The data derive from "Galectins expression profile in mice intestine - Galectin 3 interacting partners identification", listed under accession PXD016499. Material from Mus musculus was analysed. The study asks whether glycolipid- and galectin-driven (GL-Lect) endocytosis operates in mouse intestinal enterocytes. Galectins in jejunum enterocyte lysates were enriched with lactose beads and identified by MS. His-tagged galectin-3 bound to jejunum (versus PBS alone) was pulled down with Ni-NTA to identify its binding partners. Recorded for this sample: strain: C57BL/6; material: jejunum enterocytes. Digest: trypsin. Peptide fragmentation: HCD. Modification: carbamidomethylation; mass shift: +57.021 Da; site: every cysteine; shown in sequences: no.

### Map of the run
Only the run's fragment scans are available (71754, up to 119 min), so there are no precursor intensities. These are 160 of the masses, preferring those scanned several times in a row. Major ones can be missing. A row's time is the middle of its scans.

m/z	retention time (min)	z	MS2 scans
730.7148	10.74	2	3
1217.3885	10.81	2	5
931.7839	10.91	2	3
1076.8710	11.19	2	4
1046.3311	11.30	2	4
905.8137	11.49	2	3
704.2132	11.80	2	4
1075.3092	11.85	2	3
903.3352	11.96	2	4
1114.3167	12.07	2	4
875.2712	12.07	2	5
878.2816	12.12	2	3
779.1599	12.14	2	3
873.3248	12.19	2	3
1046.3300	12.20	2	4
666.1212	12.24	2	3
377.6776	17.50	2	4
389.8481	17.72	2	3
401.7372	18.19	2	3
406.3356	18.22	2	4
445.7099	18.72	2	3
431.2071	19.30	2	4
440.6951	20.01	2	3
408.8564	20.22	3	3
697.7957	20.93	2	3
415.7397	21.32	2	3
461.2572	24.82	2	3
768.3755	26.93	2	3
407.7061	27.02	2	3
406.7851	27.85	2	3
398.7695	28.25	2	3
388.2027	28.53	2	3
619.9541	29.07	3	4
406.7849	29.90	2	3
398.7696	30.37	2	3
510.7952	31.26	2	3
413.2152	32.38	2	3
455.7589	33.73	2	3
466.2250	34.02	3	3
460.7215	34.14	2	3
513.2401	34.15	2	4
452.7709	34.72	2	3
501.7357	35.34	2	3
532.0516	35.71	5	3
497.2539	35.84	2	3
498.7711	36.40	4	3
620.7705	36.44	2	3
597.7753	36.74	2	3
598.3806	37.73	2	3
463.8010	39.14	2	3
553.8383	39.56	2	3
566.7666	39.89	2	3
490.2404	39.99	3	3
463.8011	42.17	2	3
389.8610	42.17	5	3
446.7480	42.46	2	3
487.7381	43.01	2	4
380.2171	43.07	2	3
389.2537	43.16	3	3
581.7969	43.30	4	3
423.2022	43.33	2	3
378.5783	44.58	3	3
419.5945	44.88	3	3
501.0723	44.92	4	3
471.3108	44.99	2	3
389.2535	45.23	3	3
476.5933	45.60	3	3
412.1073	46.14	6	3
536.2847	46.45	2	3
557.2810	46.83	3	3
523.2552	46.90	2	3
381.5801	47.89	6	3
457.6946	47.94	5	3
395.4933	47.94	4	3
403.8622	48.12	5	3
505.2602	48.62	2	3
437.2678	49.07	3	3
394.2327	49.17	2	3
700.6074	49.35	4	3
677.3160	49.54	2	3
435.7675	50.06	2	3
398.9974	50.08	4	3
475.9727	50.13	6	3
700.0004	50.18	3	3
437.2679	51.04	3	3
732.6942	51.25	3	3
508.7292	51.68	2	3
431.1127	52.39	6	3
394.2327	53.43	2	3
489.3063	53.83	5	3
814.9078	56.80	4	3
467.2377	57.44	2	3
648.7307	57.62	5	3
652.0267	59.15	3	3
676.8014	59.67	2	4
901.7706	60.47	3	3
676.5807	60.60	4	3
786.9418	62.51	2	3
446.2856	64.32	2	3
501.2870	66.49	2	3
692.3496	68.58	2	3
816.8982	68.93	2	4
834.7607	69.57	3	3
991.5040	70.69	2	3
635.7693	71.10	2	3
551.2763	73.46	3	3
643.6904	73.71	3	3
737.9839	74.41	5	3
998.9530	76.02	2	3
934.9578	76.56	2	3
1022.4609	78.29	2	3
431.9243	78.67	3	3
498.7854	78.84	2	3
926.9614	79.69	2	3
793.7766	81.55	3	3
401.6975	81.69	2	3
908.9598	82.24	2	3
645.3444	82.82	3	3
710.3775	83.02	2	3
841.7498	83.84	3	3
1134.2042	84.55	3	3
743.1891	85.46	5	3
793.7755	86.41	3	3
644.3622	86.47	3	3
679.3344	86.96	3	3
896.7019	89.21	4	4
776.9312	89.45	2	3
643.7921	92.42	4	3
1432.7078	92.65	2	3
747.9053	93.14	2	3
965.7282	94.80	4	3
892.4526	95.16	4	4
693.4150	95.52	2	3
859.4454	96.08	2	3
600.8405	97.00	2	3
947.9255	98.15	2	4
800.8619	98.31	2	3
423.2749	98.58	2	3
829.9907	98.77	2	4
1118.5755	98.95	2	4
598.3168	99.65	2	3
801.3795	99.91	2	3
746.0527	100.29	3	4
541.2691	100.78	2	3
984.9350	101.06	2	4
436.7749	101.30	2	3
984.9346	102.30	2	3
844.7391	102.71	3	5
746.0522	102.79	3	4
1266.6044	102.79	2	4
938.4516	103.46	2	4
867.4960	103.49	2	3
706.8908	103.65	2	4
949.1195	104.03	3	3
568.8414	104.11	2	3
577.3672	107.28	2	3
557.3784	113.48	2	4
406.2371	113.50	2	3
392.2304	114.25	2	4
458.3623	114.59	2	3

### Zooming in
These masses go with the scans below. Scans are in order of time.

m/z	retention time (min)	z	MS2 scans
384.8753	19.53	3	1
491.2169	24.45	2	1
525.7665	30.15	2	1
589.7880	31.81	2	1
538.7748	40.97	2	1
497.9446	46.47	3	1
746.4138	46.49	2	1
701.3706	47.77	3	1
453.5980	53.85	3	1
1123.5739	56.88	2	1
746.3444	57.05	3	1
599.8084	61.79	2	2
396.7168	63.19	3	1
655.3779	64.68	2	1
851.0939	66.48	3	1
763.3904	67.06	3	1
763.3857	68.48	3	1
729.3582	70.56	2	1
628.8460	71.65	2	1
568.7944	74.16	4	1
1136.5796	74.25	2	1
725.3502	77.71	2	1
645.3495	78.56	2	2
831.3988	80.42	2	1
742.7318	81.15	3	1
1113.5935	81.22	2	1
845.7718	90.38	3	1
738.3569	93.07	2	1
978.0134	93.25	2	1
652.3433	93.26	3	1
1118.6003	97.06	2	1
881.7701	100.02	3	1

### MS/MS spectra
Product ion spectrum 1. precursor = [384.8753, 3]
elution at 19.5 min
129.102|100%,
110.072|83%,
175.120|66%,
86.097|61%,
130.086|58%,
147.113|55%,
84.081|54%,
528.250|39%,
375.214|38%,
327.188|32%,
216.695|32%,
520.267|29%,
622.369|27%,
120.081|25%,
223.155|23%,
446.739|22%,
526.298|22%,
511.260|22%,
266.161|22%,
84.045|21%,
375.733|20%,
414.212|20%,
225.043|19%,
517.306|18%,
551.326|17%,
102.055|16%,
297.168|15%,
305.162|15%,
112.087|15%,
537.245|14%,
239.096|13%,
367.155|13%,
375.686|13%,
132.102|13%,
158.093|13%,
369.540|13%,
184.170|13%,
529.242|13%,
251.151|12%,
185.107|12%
Sequence: [Acetyl]-RSQNVHKEL, medium, 70%
Fragment ions: 132.102 = y1; 526.298 = y4; 414.212 = b3; 528.250 = b4; 446.739 = b7²⁺; 511.260 = b8²⁺; 305.162 = b5-H2O²⁺; 84.045 = immonium E-H2O; 84.081 = immonium K-NH3; 86.097 = immonium L/I; 102.055 = immonium E; 110.072 = immonium H; 112.087 = immonium R-NH3

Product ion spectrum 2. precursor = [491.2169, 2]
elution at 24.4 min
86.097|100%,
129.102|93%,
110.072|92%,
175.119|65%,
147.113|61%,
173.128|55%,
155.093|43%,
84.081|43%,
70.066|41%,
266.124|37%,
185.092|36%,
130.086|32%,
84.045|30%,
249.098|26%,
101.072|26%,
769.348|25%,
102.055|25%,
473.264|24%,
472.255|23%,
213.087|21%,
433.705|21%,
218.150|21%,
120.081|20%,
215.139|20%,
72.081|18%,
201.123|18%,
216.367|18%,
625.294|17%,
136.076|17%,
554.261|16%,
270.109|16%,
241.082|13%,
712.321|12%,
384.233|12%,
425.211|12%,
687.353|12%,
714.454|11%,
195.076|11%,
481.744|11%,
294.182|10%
Sequence: DPGSAESYR, high, 99%
Fragment ions: 175.119 = y1; 425.211 = y3; 554.261 = y4; 625.294 = y5; 712.321 = y6; 769.348 = y7; 433.705 = y8²⁺; 213.087 = b2; 270.109 = b3; 195.076 = b2-H2O; 185.092 = a2; 70.066 = immonium P; 84.045 = immonium E-H2O; 102.055 = immonium E; 136.076 = immonium Y

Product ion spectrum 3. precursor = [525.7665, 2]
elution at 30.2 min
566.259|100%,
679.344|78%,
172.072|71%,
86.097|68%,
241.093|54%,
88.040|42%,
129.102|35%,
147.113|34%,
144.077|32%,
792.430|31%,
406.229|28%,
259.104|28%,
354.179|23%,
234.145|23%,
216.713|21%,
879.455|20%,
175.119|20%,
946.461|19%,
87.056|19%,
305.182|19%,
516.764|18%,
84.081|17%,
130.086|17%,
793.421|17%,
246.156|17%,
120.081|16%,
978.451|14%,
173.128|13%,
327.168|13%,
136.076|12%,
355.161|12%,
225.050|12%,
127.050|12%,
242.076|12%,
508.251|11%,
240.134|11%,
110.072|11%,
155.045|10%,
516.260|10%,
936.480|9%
Sequence: NGSLICTASK, high, 99%
Fragment ions: 147.113 = y1; 234.145 = y2; 305.182 = y3; 406.229 = y4; 566.259 = y5; 679.344 = y6; 792.430 = y7; 879.455 = y8; 936.480 = y9; 172.072 = b2; 259.104 = b3; 129.102 = y1-H2O; 130.086 = y1-NH3; 155.045 = b2-NH3; 241.093 = b3-H2O; 242.076 = b3-NH3; 354.179 = b4-H2O; 355.161 = b4-NH3; 87.056 = a1; 144.077 = a2; 516.764 = precursor-H2O²⁺; 84.081 = immonium K-NH3; 86.097 = immonium L/I

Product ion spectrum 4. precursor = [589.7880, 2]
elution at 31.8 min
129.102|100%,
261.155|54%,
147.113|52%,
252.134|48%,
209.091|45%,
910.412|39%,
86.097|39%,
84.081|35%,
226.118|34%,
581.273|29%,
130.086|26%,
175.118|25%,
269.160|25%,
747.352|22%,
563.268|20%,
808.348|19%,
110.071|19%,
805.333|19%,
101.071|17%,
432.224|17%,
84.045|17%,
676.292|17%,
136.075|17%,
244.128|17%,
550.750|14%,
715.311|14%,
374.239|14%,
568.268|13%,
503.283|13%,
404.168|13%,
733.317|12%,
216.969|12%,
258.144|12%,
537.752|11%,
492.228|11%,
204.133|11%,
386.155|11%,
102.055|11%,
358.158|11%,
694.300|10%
Sequence: [Delta:H(2)C(2)]-NKYEDEINK, fairly high, 90%
Fragment ions: 147.113 = y1; 261.155 = y2; 374.239 = y3; 503.283 = y4; 747.352 = y6; 910.412 = y7; 269.160 = b2; 432.224 = b3; 676.292 = b5; 805.333 = b6; 129.102 = y1-H2O; 130.086 = y1-NH3; 244.128 = y2-NH3; 252.134 = b2-NH3; 581.273 = precursor-NH3²⁺; 358.158 = internal DEI; 84.045 = immonium E-H2O; 84.081 = immonium K-NH3; 86.097 = immonium L/I; 102.055 = immonium E; 136.075 = immonium Y

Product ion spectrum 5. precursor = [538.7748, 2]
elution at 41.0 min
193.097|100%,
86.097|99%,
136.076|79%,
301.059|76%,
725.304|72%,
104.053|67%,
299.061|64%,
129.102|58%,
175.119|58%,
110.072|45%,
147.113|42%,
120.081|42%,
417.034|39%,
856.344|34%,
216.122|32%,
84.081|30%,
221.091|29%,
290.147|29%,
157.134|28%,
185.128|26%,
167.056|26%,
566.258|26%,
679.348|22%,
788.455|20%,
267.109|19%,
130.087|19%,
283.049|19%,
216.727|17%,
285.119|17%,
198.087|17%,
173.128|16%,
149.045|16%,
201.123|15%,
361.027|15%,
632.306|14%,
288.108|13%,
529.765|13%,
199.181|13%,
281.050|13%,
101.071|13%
Compared with scan 3, this peptide measures about 26.02 Da heavier. The peaks in common include scan 3's y1, y5 and y6. Moved by the same mass: scan 3's b2 to 198.087, b3 to 285.119.
Sequence: [Delta:H(2)C(2)]-NGSLICTASK, medium, 65%
Fragment ions: 147.113 = y1; 566.258 = y5; 679.348 = y6; 198.087 = b2; 285.119 = b3; 129.102 = y1-H2O; 130.087 = y1-NH3; 267.109 = b3-H2O; 529.765 = precursor-H2O²⁺; 84.081 = immonium K-NH3; 86.097 = immonium L/I

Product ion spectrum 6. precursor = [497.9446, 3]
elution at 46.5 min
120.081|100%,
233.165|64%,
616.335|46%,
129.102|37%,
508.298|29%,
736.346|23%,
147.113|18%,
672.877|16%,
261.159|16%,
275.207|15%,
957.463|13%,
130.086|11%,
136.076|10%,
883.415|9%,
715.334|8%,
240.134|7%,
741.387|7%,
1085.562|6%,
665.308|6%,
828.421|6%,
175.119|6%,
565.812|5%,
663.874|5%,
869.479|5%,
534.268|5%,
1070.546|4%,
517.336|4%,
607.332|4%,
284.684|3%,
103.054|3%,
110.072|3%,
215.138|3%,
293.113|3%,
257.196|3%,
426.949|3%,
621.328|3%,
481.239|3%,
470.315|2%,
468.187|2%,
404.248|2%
Sequence: FLTDLRNDIEKK, high, 99%
Fragment ions: 147.113 = y1; 275.207 = y2; 404.248 = y3; 517.336 = y4; 508.298 = y8²⁺; 565.812 = y9²⁺; 616.335 = y10²⁺; 672.877 = y11²⁺; 261.159 = b2; 129.102 = y1-H2O; 130.086 = y1-NH3; 257.196 = y2-H2O; 607.332 = y10-H2O²⁺; 663.874 = y11-H2O²⁺; 233.165 = a2; 215.138 = internal LT; 120.081 = immonium F

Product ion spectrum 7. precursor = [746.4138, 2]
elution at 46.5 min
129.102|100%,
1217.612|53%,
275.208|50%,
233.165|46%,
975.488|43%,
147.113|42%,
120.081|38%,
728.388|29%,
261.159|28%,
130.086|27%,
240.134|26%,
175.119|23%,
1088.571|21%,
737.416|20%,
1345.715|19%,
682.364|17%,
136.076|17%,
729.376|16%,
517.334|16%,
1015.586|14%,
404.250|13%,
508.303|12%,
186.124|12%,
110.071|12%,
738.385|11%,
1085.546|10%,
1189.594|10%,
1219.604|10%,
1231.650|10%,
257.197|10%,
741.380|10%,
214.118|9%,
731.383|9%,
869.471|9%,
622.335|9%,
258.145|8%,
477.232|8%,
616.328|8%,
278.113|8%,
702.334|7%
The same neutral mass as scan 6, at another charge and at about the same time. The peaks in common include scan 6's b2, y1, y2, y3, y4, y8²⁺ and y10²⁺.
Sequence: FLTDLRNDIEKK, high, 99%
Fragment ions: 147.113 = y1; 275.208 = y2; 404.250 = y3; 517.334 = y4; 1015.586 = y8; 508.303 = y8²⁺; 1231.650 = y10; 616.328 = y10²⁺; 261.159 = b2; 477.232 = b4; 975.488 = b8; 1088.571 = b9; 1217.612 = b10; 1345.715 = b11; 129.102 = y1-H2O; 130.086 = y1-NH3; 257.197 = y2-H2O; 728.388 = y6-H2O; 729.376 = y6-NH3; 233.165 = a2; 240.134 = internal EK-H2O; 258.145 = internal EK; 120.081 = immonium F

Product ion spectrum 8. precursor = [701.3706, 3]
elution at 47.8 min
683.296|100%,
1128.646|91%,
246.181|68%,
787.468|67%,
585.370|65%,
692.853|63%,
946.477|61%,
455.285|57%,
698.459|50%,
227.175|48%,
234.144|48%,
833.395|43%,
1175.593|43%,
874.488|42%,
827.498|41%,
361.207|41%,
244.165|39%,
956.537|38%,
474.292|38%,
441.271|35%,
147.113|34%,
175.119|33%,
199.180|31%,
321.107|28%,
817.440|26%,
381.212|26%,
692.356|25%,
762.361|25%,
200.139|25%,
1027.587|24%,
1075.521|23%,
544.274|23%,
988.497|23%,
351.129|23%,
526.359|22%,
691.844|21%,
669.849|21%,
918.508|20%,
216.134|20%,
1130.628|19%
Sequence: RLTTIIEEAEETQESKPK, high, 99%
Fragment ions: 147.113 = y1; 244.165 = y2; 817.440 = y7; 946.477 = y8; 1075.521 = y9; 585.370 = b5; 698.459 = b6; 827.498 = b7; 956.537 = b8; 1027.587 = b9

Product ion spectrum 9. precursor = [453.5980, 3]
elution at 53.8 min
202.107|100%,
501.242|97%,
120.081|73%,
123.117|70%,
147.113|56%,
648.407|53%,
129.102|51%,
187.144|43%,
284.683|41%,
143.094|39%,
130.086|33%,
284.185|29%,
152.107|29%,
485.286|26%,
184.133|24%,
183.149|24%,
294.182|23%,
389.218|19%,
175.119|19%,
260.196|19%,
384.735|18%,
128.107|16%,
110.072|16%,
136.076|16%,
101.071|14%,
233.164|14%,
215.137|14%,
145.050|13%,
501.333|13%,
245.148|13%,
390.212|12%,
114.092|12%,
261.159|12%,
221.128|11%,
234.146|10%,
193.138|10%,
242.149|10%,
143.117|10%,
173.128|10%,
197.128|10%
Sequence: SREQPIFLQLK, high, 99%
Fragment ions: 147.113 = y1; 260.196 = y2; 501.333 = y4; 648.407 = y5; 501.242 = b4; 129.102 = y1-H2O; 130.086 = y1-NH3; 485.286 = y8-NH3²⁺; 389.218 = internal FLQ; 101.071 = immonium Q; 120.081 = immonium F

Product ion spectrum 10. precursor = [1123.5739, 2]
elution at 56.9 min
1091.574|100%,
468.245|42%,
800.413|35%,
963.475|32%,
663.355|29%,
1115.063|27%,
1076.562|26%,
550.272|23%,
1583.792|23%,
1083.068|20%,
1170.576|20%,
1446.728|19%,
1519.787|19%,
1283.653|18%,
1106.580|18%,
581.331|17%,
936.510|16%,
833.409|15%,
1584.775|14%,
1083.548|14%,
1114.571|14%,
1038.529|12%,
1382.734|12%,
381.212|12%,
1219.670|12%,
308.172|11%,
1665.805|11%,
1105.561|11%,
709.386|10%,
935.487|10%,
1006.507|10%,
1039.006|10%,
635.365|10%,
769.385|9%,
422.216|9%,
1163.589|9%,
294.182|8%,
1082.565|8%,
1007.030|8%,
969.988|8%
Sequence: LGHNQLHYLSM[Oxidation]GGLQISSFK, high, 99%
Fragment ions: 294.182 = y2; 381.212 = y3; 468.245 = y4; 581.331 = y5; 709.386 = y6; 936.510 = y9; 1083.548 = y10; 1170.576 = y11; 1283.653 = y12; 1446.728 = y13; 1583.792 = y14; 969.988 = y17²⁺; 1038.529 = y18²⁺; 308.172 = b3; 422.216 = b4; 550.272 = b5; 663.355 = b6; 800.413 = b7; 963.475 = b8; 1076.562 = b9; 1163.589 = b10; 769.385 = b14²⁺; 1665.805 = b15; 833.409 = b15²⁺; 1106.580 = y11-CH4SO; 1219.670 = y12-CH4SO; 1382.734 = y13-CH4SO; 1519.787 = y14-CH4SO; 635.365 = a6; 935.487 = a8; 1091.574 = precursor-CH4SO²⁺; 1114.571 = precursor-H2O²⁺; 1115.063 = precursor-NH3²⁺

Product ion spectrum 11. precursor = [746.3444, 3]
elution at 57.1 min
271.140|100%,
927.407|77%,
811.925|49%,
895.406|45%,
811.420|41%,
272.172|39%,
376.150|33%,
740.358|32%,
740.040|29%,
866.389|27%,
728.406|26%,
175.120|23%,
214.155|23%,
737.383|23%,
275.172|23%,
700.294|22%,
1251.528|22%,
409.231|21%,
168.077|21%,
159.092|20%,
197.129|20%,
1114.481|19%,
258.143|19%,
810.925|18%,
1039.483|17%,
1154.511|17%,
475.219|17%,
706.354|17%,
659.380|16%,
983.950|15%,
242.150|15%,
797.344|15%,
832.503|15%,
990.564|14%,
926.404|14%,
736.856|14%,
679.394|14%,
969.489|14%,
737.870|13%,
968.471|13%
Sequence: AAQLPYDVQHADIDYM[Oxidation]DQK, fairly high, 90%
Fragment ions: 275.172 = y2; 700.294 = y5; 1114.481 = y9; 1251.528 = y10; 797.344 = y13²⁺; 927.407 = y15²⁺; 983.950 = y16²⁺; 271.140 = b3; 258.143 = y2-NH3; 895.406 = y15-CH4SO²⁺; 1039.483 = y17-NH3²⁺; 968.471 = b9-H2O; 376.150 = internal PYD; 475.219 = internal PYDV

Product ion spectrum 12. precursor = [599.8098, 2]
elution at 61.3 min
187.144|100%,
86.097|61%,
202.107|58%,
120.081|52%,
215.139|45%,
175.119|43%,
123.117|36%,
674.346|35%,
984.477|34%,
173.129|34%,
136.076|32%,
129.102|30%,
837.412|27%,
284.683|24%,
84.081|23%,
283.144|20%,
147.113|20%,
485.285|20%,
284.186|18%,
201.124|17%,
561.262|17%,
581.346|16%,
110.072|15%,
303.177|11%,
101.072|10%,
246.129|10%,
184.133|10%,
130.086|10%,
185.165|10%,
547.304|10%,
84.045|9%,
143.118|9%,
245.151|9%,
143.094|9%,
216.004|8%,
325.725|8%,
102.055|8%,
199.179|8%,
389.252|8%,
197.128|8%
Sequence: TLFYLEEQR, high, 99%
Fragment ions: 175.119 = y1; 303.177 = y2; 561.262 = y4; 674.346 = y5; 837.412 = y6; 984.477 = y7; 215.139 = b2; 197.128 = b2-H2O; 187.144 = a2; 84.045 = immonium E-H2O; 86.097 = immonium L/I; 101.072 = immonium Q; 102.055 = immonium E; 120.081 = immonium F; 136.076 = immonium Y

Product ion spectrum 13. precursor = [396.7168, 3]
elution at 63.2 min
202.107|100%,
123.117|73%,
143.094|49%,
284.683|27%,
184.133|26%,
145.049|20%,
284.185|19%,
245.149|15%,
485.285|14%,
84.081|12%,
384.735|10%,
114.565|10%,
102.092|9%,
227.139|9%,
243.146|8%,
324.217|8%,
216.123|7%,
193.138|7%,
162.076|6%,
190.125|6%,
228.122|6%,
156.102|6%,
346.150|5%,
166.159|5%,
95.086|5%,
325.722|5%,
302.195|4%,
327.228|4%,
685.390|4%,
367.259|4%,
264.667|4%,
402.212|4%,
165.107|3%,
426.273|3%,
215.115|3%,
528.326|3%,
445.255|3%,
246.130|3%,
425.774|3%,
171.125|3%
Sequence: no peptide assigned

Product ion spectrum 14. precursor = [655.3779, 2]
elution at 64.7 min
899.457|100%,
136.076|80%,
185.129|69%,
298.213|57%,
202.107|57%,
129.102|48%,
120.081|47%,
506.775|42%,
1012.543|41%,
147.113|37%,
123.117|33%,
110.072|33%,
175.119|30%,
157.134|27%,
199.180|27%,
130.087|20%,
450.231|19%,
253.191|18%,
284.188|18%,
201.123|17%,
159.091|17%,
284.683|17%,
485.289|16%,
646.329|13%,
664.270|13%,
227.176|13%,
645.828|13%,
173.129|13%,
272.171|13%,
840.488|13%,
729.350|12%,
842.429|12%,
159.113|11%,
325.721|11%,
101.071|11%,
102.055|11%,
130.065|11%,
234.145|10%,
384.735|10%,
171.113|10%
Sequence: LAILGIH[Oxidation]NEVSK, medium, 70%
Fragment ions: 147.113 = y1; 234.145 = y2; 729.350 = y6; 842.429 = y7; 899.457 = y8; 450.231 = y8²⁺; 1012.543 = y9; 506.775 = y9²⁺; 185.129 = b2; 298.213 = b3; 129.102 = y1-H2O; 130.087 = y1-NH3; 157.134 = a2; 171.113 = internal LG; 199.180 = internal IL-CO; 227.176 = internal IL; 102.055 = immonium E; 110.072 = immonium H

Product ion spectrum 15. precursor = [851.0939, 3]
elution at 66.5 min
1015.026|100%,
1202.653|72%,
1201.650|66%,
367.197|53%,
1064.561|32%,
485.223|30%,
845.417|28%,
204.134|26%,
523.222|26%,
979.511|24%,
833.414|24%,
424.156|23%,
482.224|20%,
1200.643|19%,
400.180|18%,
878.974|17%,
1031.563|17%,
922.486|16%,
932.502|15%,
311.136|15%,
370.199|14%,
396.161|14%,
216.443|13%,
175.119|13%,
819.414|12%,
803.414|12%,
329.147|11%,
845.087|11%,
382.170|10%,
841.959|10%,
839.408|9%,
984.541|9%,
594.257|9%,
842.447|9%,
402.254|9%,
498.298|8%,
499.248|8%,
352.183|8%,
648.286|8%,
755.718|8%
Sequence: N[Deamidated]GNHVANSPVSIMVVQSEIGDARR, medium, 70%; alternatively NGN[Deamidated]HVANSPVSIMVVQSEIGDARR, very low, 15%
Fragment ions (best match): 175.119 = y1; 402.254 = y3; 878.974 = y16²⁺; 922.486 = y17²⁺; 979.511 = y18²⁺; 1015.026 = y19²⁺; 1064.561 = y20²⁺; 424.156 = b4; 523.222 = b5; 594.257 = b6; 396.161 = a4; 845.087 = precursor-H2O³⁺; 845.417 = precursor-NH3³⁺

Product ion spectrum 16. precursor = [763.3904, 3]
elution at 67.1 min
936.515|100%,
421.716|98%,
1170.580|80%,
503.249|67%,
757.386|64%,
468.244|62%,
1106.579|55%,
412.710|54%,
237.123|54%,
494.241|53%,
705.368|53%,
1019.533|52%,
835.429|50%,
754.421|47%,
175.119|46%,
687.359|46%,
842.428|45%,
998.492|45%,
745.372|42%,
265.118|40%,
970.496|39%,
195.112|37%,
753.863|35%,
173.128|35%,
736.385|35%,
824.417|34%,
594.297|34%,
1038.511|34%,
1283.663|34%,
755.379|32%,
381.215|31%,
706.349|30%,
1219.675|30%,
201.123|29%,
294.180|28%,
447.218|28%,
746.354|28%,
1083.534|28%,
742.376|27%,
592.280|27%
Relative to scan 10, this peptide measures about 42.02 Da heavier. Shared peaks include scan 10's y2, y3, y4, y9, y11, y12 and y18²⁺. Moved by the same mass: scan 10's b5 to 592.280, b6 to 705.368, b7 to 842.428.
Sequence: [Acetyl]-LGHNQLHYLSM[Oxidation]GGLQISSFK, medium, 80%
Fragment ions: 294.180 = y2; 381.215 = y3; 468.244 = y4; 936.515 = y9; 1170.580 = y11; 1283.663 = y12; 1038.511 = y18²⁺; 592.280 = b5; 705.368 = b6; 842.428 = b7; 421.716 = b7²⁺; 503.249 = b8²⁺; 1106.579 = y11-CH4SO; 195.112 = b2-H2O; 687.359 = b6-H2O; 824.417 = b7-H2O; 412.710 = b7-H2O²⁺; 494.241 = b8-H2O²⁺; 594.297 = b10-H2O²⁺; 757.386 = precursor-H2O³⁺; 173.128 = internal LS-CO; 201.123 = internal LS

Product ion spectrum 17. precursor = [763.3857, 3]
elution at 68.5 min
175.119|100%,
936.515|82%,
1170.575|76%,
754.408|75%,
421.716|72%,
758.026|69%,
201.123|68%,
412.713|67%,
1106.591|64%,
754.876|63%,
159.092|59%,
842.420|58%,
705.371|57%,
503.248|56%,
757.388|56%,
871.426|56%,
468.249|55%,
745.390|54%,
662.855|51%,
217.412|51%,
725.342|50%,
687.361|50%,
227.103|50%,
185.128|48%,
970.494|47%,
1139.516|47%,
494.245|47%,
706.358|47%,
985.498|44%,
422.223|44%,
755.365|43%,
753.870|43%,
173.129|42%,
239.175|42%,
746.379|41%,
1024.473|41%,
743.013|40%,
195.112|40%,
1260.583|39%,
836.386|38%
Sequence: [Acetyl]-LGHNQLHYLSM[Oxidation]GGLQISSFK, very low, 25%
Fragment ions: 468.249 = y4; 936.515 = y9; 1170.575 = y11; 705.371 = b6; 842.420 = b7; 421.716 = b7²⁺; 503.248 = b8²⁺; 1106.591 = y11-CH4SO; 195.112 = b2-H2O; 687.361 = b6-H2O; 412.713 = b7-H2O²⁺; 494.245 = b8-H2O²⁺; 725.342 = b13-NH3²⁺; 185.128 = a2; 757.388 = precursor-H2O³⁺

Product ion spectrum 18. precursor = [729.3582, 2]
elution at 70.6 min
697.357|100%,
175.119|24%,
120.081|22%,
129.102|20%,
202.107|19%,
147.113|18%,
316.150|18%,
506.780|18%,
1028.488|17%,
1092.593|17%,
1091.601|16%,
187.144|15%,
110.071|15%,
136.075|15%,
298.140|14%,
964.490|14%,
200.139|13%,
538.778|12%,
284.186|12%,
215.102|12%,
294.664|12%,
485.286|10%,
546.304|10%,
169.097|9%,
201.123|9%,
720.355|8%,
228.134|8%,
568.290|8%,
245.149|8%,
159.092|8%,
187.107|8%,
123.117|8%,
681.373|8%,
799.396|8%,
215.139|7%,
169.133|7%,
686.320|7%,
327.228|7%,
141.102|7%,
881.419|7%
Sequence: VDTIFQM[Oxidation]MNTLK as its M+1 isotope, low, 40%; alternatively VDTIFQMM[Oxidation]NTLK as its M+1 isotope, very low, 30%
Fragment ions (best match): 147.113 = y1; 881.419 = y7; 1028.488 = y8; 215.102 = b2; 316.150 = b3; 129.102 = y1-H2O; 964.490 = y8-CH4SO; 298.140 = b3-H2O; 187.107 = a2; 120.081 = immonium F

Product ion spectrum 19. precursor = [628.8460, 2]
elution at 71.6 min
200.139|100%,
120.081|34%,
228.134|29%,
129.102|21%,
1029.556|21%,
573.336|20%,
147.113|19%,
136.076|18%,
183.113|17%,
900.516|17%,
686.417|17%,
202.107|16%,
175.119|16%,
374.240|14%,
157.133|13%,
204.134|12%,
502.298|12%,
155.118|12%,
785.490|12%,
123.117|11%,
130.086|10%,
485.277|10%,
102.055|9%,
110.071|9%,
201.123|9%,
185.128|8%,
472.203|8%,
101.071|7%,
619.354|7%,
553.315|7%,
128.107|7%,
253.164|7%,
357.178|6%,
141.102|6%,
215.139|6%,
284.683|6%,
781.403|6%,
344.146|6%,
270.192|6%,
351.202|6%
Sequence: EDLNVLAQNLK, high, 99%
Fragment ions: 147.113 = y1; 374.240 = y3; 502.298 = y4; 573.336 = y5; 686.417 = y6; 785.490 = y7; 472.203 = b4; 129.102 = y1-H2O; 130.086 = y1-NH3; 485.277 = y4-NH3; 102.055 = a1; 101.071 = immonium Q

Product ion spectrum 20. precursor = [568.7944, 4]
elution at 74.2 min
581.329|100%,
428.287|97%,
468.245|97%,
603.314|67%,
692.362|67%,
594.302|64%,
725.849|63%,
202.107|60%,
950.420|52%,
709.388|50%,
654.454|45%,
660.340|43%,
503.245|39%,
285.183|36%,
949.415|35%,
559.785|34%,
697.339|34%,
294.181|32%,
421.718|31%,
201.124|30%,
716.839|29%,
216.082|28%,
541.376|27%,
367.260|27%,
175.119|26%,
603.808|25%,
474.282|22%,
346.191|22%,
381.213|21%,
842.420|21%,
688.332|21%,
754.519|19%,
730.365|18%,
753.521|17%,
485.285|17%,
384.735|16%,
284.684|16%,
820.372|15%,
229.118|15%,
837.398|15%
Sequence: unknown

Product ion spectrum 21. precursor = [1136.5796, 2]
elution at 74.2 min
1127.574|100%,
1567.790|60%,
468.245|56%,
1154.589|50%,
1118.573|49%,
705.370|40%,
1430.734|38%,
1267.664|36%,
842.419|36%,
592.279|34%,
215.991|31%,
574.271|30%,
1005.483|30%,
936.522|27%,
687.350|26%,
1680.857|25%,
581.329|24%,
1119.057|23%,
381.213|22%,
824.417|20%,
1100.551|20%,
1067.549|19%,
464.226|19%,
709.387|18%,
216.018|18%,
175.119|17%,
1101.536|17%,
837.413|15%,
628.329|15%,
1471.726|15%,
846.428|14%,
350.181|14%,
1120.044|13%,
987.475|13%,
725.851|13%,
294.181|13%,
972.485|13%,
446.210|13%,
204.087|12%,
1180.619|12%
Compared with scan 10, the neutral mass is about 26.01 Da heavier. Recurring here: scan 10's y2, y3, y4, y5, y6 and y9. Shifted by that mass, divided by the ion's charge: that scan's b15²⁺ to 846.428.
Sequence: [Acetyl]-LGHNQLHYLSMGGLQISSFK, fairly high, 85%
Fragment ions: 294.181 = y2; 381.213 = y3; 468.245 = y4; 581.329 = y5; 709.387 = y6; 936.522 = y9; 1067.549 = y10; 1154.589 = y11; 1267.664 = y12; 1430.734 = y13; 1567.790 = y14; 1680.857 = y15; 350.181 = b3; 464.226 = b4; 592.279 = b5; 705.370 = b6; 842.419 = b7; 1005.483 = b8; 1118.573 = b9; 725.851 = b13²⁺; 846.428 = b15²⁺; 446.210 = b4-H2O; 574.271 = b5-H2O; 687.350 = b6-H2O; 824.417 = b7-H2O; 987.475 = b8-H2O; 1100.551 = b9-H2O; 1101.536 = b9-NH3; 837.413 = b15-H2O²⁺; 1127.574 = precursor-H2O²⁺

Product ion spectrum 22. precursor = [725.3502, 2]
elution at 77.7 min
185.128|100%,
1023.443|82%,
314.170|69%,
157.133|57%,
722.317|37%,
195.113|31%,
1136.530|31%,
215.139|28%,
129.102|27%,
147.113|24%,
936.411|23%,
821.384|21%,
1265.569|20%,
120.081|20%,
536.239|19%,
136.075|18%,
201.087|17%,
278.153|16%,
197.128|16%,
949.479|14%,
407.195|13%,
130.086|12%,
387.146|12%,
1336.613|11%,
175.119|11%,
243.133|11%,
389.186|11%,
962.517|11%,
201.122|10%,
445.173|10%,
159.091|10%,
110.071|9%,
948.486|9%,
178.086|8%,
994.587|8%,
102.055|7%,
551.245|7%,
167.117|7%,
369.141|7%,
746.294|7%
Sequence: LAEISDVWEEMK, high, 99%
Fragment ions: 147.113 = y1; 278.153 = y2; 407.195 = y3; 536.239 = y4; 722.317 = y5; 821.384 = y6; 936.411 = y7; 1023.443 = y8; 1136.530 = y9; 1265.569 = y10; 1336.613 = y11; 185.128 = b2; 314.170 = b3; 129.102 = y1-H2O; 130.086 = y1-NH3; 389.186 = y3-H2O; 167.117 = b2-H2O; 157.133 = a2; 201.087 = internal AE; 201.122 = internal IS; 215.139 = internal EI-CO; 243.133 = internal EI; 445.173 = internal WEE; 102.055 = immonium E; 159.091 = immonium W

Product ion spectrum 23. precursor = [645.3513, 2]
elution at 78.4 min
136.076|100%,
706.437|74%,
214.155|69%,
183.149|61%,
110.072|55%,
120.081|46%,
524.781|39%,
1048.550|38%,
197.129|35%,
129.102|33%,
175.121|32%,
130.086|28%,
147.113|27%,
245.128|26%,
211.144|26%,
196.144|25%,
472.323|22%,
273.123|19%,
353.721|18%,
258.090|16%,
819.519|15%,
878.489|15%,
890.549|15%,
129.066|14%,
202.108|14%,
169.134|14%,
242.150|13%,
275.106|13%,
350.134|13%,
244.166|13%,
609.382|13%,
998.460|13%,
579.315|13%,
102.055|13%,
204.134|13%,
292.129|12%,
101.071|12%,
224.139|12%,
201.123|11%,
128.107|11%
Sequence: QIPCIVSMLTK, fairly high, 90%
Fragment ions: 147.113 = y1; 579.315 = y5; 1048.550 = y9; 524.781 = y9²⁺; 242.150 = b2; 129.102 = y1-H2O; 130.086 = y1-NH3; 224.139 = b2-H2O; 101.071 = a1; 214.155 = a2

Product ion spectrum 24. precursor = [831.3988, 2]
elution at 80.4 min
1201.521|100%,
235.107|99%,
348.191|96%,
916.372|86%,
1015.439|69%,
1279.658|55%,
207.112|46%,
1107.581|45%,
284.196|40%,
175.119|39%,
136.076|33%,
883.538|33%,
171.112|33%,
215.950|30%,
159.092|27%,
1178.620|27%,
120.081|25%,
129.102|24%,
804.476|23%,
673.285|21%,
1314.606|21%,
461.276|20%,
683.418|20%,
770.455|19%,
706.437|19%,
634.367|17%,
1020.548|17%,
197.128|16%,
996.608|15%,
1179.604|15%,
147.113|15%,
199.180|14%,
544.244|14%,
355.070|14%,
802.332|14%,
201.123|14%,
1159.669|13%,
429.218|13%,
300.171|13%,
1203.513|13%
Sequence: SFLIWVNEEDH[Oxidation]TR, medium, 75%
Fragment ions: 175.119 = y1; 429.218 = y3; 544.244 = y4; 673.285 = y5; 802.332 = y6; 916.372 = y7; 1015.439 = y8; 1201.521 = y9; 1314.606 = y10; 235.107 = b2; 348.191 = b3; 461.276 = b4; 207.112 = a2; 300.171 = internal IW; 120.081 = immonium F; 159.092 = immonium W

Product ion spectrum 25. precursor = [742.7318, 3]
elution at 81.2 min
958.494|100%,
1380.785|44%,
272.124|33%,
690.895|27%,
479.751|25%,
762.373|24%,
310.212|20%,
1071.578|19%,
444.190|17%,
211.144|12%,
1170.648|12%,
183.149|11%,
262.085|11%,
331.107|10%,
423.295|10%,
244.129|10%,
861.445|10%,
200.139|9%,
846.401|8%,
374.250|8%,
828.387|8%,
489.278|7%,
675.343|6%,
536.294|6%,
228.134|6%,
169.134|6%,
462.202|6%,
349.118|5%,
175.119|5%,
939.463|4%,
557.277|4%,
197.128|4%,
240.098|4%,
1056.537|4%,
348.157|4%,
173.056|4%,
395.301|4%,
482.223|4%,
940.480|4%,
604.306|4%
Sequence: DGVINM[Oxidation]SIPIVLPVSADDKAR, high, 99%
Fragment ions: 175.119 = y1; 374.250 = y3; 489.278 = y4; 604.306 = y5; 675.343 = y6; 762.373 = y7; 861.445 = y8; 958.494 = y9; 479.751 = y9²⁺; 1071.578 = y10; 536.294 = y10²⁺; 1170.648 = y11; 1380.785 = y13; 690.895 = y13²⁺; 173.056 = b2; 272.124 = b3; 846.401 = b8; 1056.537 = b10; 940.480 = y9-H2O; 482.223 = b5-NH3; 828.387 = b8-H2O; 244.129 = a3; 169.134 = internal PV-CO; 183.149 = internal IP-CO; 197.128 = internal PV; 200.139 = internal KA; 211.144 = internal IP; 228.134 = internal IN; 262.085 = internal NM[Oxidation]; 310.212 = internal PIV; 331.107 = internal NM[Oxidation]S-H2O; 348.157 = internal M[Oxidation]SI; 349.118 = internal NM[Oxidation]S; 423.295 = internal IPIV; 462.202 = internal INM[Oxidation]S

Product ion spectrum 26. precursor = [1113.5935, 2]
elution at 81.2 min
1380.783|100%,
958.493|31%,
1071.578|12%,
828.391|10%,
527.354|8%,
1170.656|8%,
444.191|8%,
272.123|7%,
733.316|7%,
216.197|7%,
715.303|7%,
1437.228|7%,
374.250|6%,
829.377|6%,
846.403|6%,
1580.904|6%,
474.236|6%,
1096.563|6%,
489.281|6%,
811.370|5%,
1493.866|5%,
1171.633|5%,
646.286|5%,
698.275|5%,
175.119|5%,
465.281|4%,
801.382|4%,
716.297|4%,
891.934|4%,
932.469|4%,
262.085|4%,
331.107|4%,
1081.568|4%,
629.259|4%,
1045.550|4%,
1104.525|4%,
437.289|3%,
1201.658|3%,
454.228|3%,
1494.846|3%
The same neutral mass as scan 25, at another charge and at about the same time. Recurring here: scan 25's b8, y1, y3, y4, y9, y10, y11 and y13.
Sequence: DGVINM[Oxidation]SIPIVLPVSADDKAR, high, 99%
Fragment ions: 175.119 = y1; 374.250 = y3; 489.281 = y4; 958.493 = y9; 1071.578 = y10; 1170.656 = y11; 1380.783 = y13; 1493.866 = y14; 1580.904 = y15; 272.123 = b3; 646.286 = b6; 733.316 = b7; 846.403 = b8; 629.259 = b6-NH3; 715.303 = b7-H2O; 716.297 = b7-NH3; 828.391 = b8-H2O; 829.377 = b8-NH3; 262.085 = internal NM[Oxidation]; 474.236 = internal VINM[Oxidation]

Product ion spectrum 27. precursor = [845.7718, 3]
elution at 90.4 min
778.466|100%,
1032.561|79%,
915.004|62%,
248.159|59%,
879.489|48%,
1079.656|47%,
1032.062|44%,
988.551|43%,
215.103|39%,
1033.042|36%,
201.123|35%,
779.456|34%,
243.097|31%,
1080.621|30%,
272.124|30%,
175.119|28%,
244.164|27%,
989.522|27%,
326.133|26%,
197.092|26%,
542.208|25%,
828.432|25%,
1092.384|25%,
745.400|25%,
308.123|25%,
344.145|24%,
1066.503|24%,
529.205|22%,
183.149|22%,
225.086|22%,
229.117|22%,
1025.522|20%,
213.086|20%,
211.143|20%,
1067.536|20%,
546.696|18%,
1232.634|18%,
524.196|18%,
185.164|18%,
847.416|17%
Sequence: [Acetyl]-EATESFASDPILYRPVAVALDTK, very low, 30%
Fragment ions: 248.159 = y2; 778.466 = y14²⁺; 879.489 = y16²⁺; 915.004 = y17²⁺; 988.551 = y18²⁺; 1032.062 = y19²⁺; 243.097 = b2; 344.145 = b3; 225.086 = b2-H2O; 326.133 = b3-H2O; 542.208 = b5-H2O; 215.103 = a2; 183.149 = internal PI-CO; 201.123 = internal LD-CO; 211.143 = internal PI; 213.086 = internal DP; 229.117 = internal LD; 1032.561 = y19²⁺ 13C

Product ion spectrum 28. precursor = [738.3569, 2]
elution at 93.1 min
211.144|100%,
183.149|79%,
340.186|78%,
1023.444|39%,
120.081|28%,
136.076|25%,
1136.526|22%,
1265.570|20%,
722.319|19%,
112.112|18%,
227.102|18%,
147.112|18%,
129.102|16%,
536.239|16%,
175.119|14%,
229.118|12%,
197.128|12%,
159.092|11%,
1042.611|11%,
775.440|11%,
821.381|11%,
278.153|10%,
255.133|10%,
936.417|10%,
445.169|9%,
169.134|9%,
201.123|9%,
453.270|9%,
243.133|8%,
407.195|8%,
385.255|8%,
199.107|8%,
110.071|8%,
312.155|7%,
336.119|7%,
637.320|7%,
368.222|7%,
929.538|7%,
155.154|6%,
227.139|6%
Relative to scan 22, the neutral mass is about 26.01 Da heavier. Recurring here: scan 22's y3, y4, y5, y6, y7, y8, y9 and y10. Shifted by that mass: that scan's b2 to 211.144, b3 to 340.186.
Sequence: [Delta:H(2)C(2)]-LAEISDVWEEMK, fairly high, 85%
Fragment ions: 147.112 = y1; 278.153 = y2; 407.195 = y3; 536.239 = y4; 722.319 = y5; 821.381 = y6; 936.417 = y7; 1023.444 = y8; 1136.526 = y9; 1265.570 = y10; 211.144 = b2; 340.186 = b3; 453.270 = b4; 129.102 = y1-H2O; 637.320 = b6-H2O; 112.112 = a1; 183.149 = a2; 201.123 = internal IS; 243.133 = internal EI; 445.169 = internal WEE; 159.092 = immonium W

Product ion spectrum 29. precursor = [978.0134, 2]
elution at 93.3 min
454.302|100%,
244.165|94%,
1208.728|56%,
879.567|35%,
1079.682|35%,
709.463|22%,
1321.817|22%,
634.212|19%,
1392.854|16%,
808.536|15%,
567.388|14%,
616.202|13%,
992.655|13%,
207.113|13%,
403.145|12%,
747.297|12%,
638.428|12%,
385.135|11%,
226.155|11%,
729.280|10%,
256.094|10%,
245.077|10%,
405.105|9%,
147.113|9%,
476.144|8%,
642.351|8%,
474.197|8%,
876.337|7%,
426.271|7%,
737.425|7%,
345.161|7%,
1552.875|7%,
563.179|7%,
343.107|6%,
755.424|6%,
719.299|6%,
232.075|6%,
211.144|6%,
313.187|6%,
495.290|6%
Sequence: GTDECAIESIAVAAIPIPK, high, 99%
Fragment ions: 147.113 = y1; 244.165 = y2; 454.302 = y4; 567.388 = y5; 638.428 = y6; 709.463 = y7; 808.536 = y8; 879.567 = y9; 992.655 = y10; 1079.682 = y11; 1208.728 = y12; 1321.817 = y13; 1392.854 = y14; 1552.875 = y15; 403.145 = b4; 563.179 = b5; 634.212 = b6; 747.297 = b7; 876.337 = b8; 226.155 = y2-H2O; 256.094 = b3-H2O; 385.135 = b4-H2O; 616.202 = b6-H2O; 729.280 = b7-H2O; 719.299 = a7; 211.144 = internal IP; 232.075 = internal CA; 245.077 = internal DE; 313.187 = internal AVAA; 345.161 = internal CAI; 405.105 = internal DEC; 476.144 = internal DECA

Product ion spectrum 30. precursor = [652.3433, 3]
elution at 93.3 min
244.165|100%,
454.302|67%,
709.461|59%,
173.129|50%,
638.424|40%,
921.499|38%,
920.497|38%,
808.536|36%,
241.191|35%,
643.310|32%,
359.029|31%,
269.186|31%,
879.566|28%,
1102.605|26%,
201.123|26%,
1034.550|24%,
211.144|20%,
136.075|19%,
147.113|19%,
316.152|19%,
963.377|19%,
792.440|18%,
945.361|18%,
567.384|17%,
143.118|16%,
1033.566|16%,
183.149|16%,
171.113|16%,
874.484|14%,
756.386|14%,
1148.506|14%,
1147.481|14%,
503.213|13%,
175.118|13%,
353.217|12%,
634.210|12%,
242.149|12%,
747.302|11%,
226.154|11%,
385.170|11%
The same neutral mass as scan 29, at another charge and at about the same time. The peaks in common include that scan's y1, y2, y4, y5, y6, y7, y8 and y9.
Sequence: GTDECAIESIAVAAIPIPK, high, 99%
Fragment ions: 147.113 = y1; 244.165 = y2; 454.302 = y4; 567.384 = y5; 638.424 = y6; 709.461 = y7; 808.536 = y8; 879.566 = y9; 634.210 = b6; 747.302 = b7; 963.377 = b9; 1147.481 = b11; 226.154 = y2-H2O; 945.361 = b9-H2O; 143.118 = internal AV-CO; 171.113 = internal AV; 173.129 = internal SI-CO; 183.149 = internal IP-CO; 201.123 = internal SI; 211.144 = internal IP; 242.149 = internal AVA; 353.217 = internal AAIP

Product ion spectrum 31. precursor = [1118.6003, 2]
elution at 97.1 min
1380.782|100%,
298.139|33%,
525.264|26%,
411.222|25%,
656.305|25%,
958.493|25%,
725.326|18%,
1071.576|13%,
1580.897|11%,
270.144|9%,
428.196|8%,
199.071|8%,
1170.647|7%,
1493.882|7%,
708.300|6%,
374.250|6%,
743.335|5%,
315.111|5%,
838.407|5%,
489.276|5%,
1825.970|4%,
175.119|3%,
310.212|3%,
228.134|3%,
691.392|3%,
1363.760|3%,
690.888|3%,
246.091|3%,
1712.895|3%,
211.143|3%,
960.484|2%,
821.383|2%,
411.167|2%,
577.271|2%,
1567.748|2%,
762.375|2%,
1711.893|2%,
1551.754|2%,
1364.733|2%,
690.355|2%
Against scan 25, the neutral mass is about 10.01 Da heavier. Recurring here: scan 25's y3, y4, y7, y9, y10, y11, y13 and y13²⁺.
Sequence: [Delta:H(2)C(2)]-DGVINMSIPIVLPVSADDKAR, fairly high, 90%
Fragment ions: 175.119 = y1; 374.250 = y3; 489.276 = y4; 762.375 = y7; 958.493 = y9; 1071.576 = y10; 1170.647 = y11; 1380.782 = y13; 690.888 = y13²⁺; 1580.897 = y15; 1825.970 = y17; 199.071 = b2; 298.139 = b3; 411.222 = b4; 525.264 = b5; 656.305 = b6; 743.335 = b7; 1363.760 = y13-NH3; 725.326 = b7-H2O; 838.407 = b8-H2O; 270.144 = a3; 211.143 = internal IP; 228.134 = internal IN; 246.091 = internal NM; 310.212 = internal PIV; 691.392 = y13²⁺ 13C

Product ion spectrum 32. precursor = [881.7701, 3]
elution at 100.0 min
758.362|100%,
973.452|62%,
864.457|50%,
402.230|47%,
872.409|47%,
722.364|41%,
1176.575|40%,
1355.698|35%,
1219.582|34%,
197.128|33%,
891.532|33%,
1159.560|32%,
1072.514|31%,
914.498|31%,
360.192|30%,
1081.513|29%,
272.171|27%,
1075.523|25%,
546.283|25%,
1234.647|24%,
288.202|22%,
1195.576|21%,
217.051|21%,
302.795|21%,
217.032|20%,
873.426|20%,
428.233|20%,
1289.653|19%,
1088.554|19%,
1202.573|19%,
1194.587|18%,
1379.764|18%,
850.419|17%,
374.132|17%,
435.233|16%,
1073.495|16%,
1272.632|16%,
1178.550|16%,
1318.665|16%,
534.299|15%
Sequence: FFKPAMPFDLMVFVTNPDGSPASK, fairly high, 90%
Fragment ions: 402.230 = y4; 546.283 = y6; 758.362 = y8; 872.409 = y9; 973.452 = y10; 1072.514 = y11; 1219.582 = y12; 1318.665 = y13; 722.364 = b6; 1081.513 = b9; 1194.587 = b10; 1202.573 = y12-NH3; 1176.575 = b10-H2O

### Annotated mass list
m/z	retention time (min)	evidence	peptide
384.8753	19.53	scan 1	[Acetyl]-RSQNVHKEL (uncertain)
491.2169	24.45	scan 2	DPGSAESYR
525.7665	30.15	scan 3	NGSLICTASK
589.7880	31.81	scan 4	[Delta:H(2)C(2)]-NKYEDEINK
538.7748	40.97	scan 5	[Delta:H(2)C(2)]-NGSLICTASK (uncertain)
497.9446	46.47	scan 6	FLTDLRNDIEKK
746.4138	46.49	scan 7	FLTDLRNDIEKK
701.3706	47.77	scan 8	RLTTIIEEAEETQESKPK
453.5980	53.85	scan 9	SREQPIFLQLK
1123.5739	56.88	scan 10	LGHNQLHYLSM[Oxidation]GGLQISSFK
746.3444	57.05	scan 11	AAQLPYDVQHADIDYM[Oxidation]DQK
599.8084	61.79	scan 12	TLFYLEEQR
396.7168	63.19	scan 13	no label
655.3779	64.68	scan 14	LAILGIH[Oxidation]NEVSK (uncertain)
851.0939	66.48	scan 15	N[Deamidated]GNHVANSPVSIMVVQSEIGDARR (site uncertain)
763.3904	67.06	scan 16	[Acetyl]-LGHNQLHYLSM[Oxidation]GGLQISSFK (uncertain)
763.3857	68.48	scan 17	[Acetyl]-LGHNQLHYLSM[Oxidation]GGLQISSFK (only a guess)
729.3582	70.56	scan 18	VDTIFQM[Oxidation]MNTLK as its M+1 isotope (only a guess)
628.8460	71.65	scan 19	EDLNVLAQNLK
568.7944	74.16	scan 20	no label
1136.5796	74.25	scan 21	[Acetyl]-LGHNQLHYLSMGGLQISSFK
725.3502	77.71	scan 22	LAEISDVWEEMK
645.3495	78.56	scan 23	QIPCIVSMLTK
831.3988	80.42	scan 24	SFLIWVNEEDH[Oxidation]TR (uncertain)
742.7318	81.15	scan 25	DGVINM[Oxidation]SIPIVLPVSADDKAR
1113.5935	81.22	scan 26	DGVINM[Oxidation]SIPIVLPVSADDKAR
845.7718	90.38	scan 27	[Acetyl]-EATESFASDPILYRPVAVALDTK (only a guess)
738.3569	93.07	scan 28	[Delta:H(2)C(2)]-LAEISDVWEEMK
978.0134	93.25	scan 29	GTDECAIESIAVAAIPIPK
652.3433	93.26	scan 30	GTDECAIESIAVAAIPIPK
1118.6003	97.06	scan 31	[Delta:H(2)C(2)]-DGVINMSIPIVLPVSADDKAR
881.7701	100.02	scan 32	FFKPAMPFDLMVFVTNPDGSPASK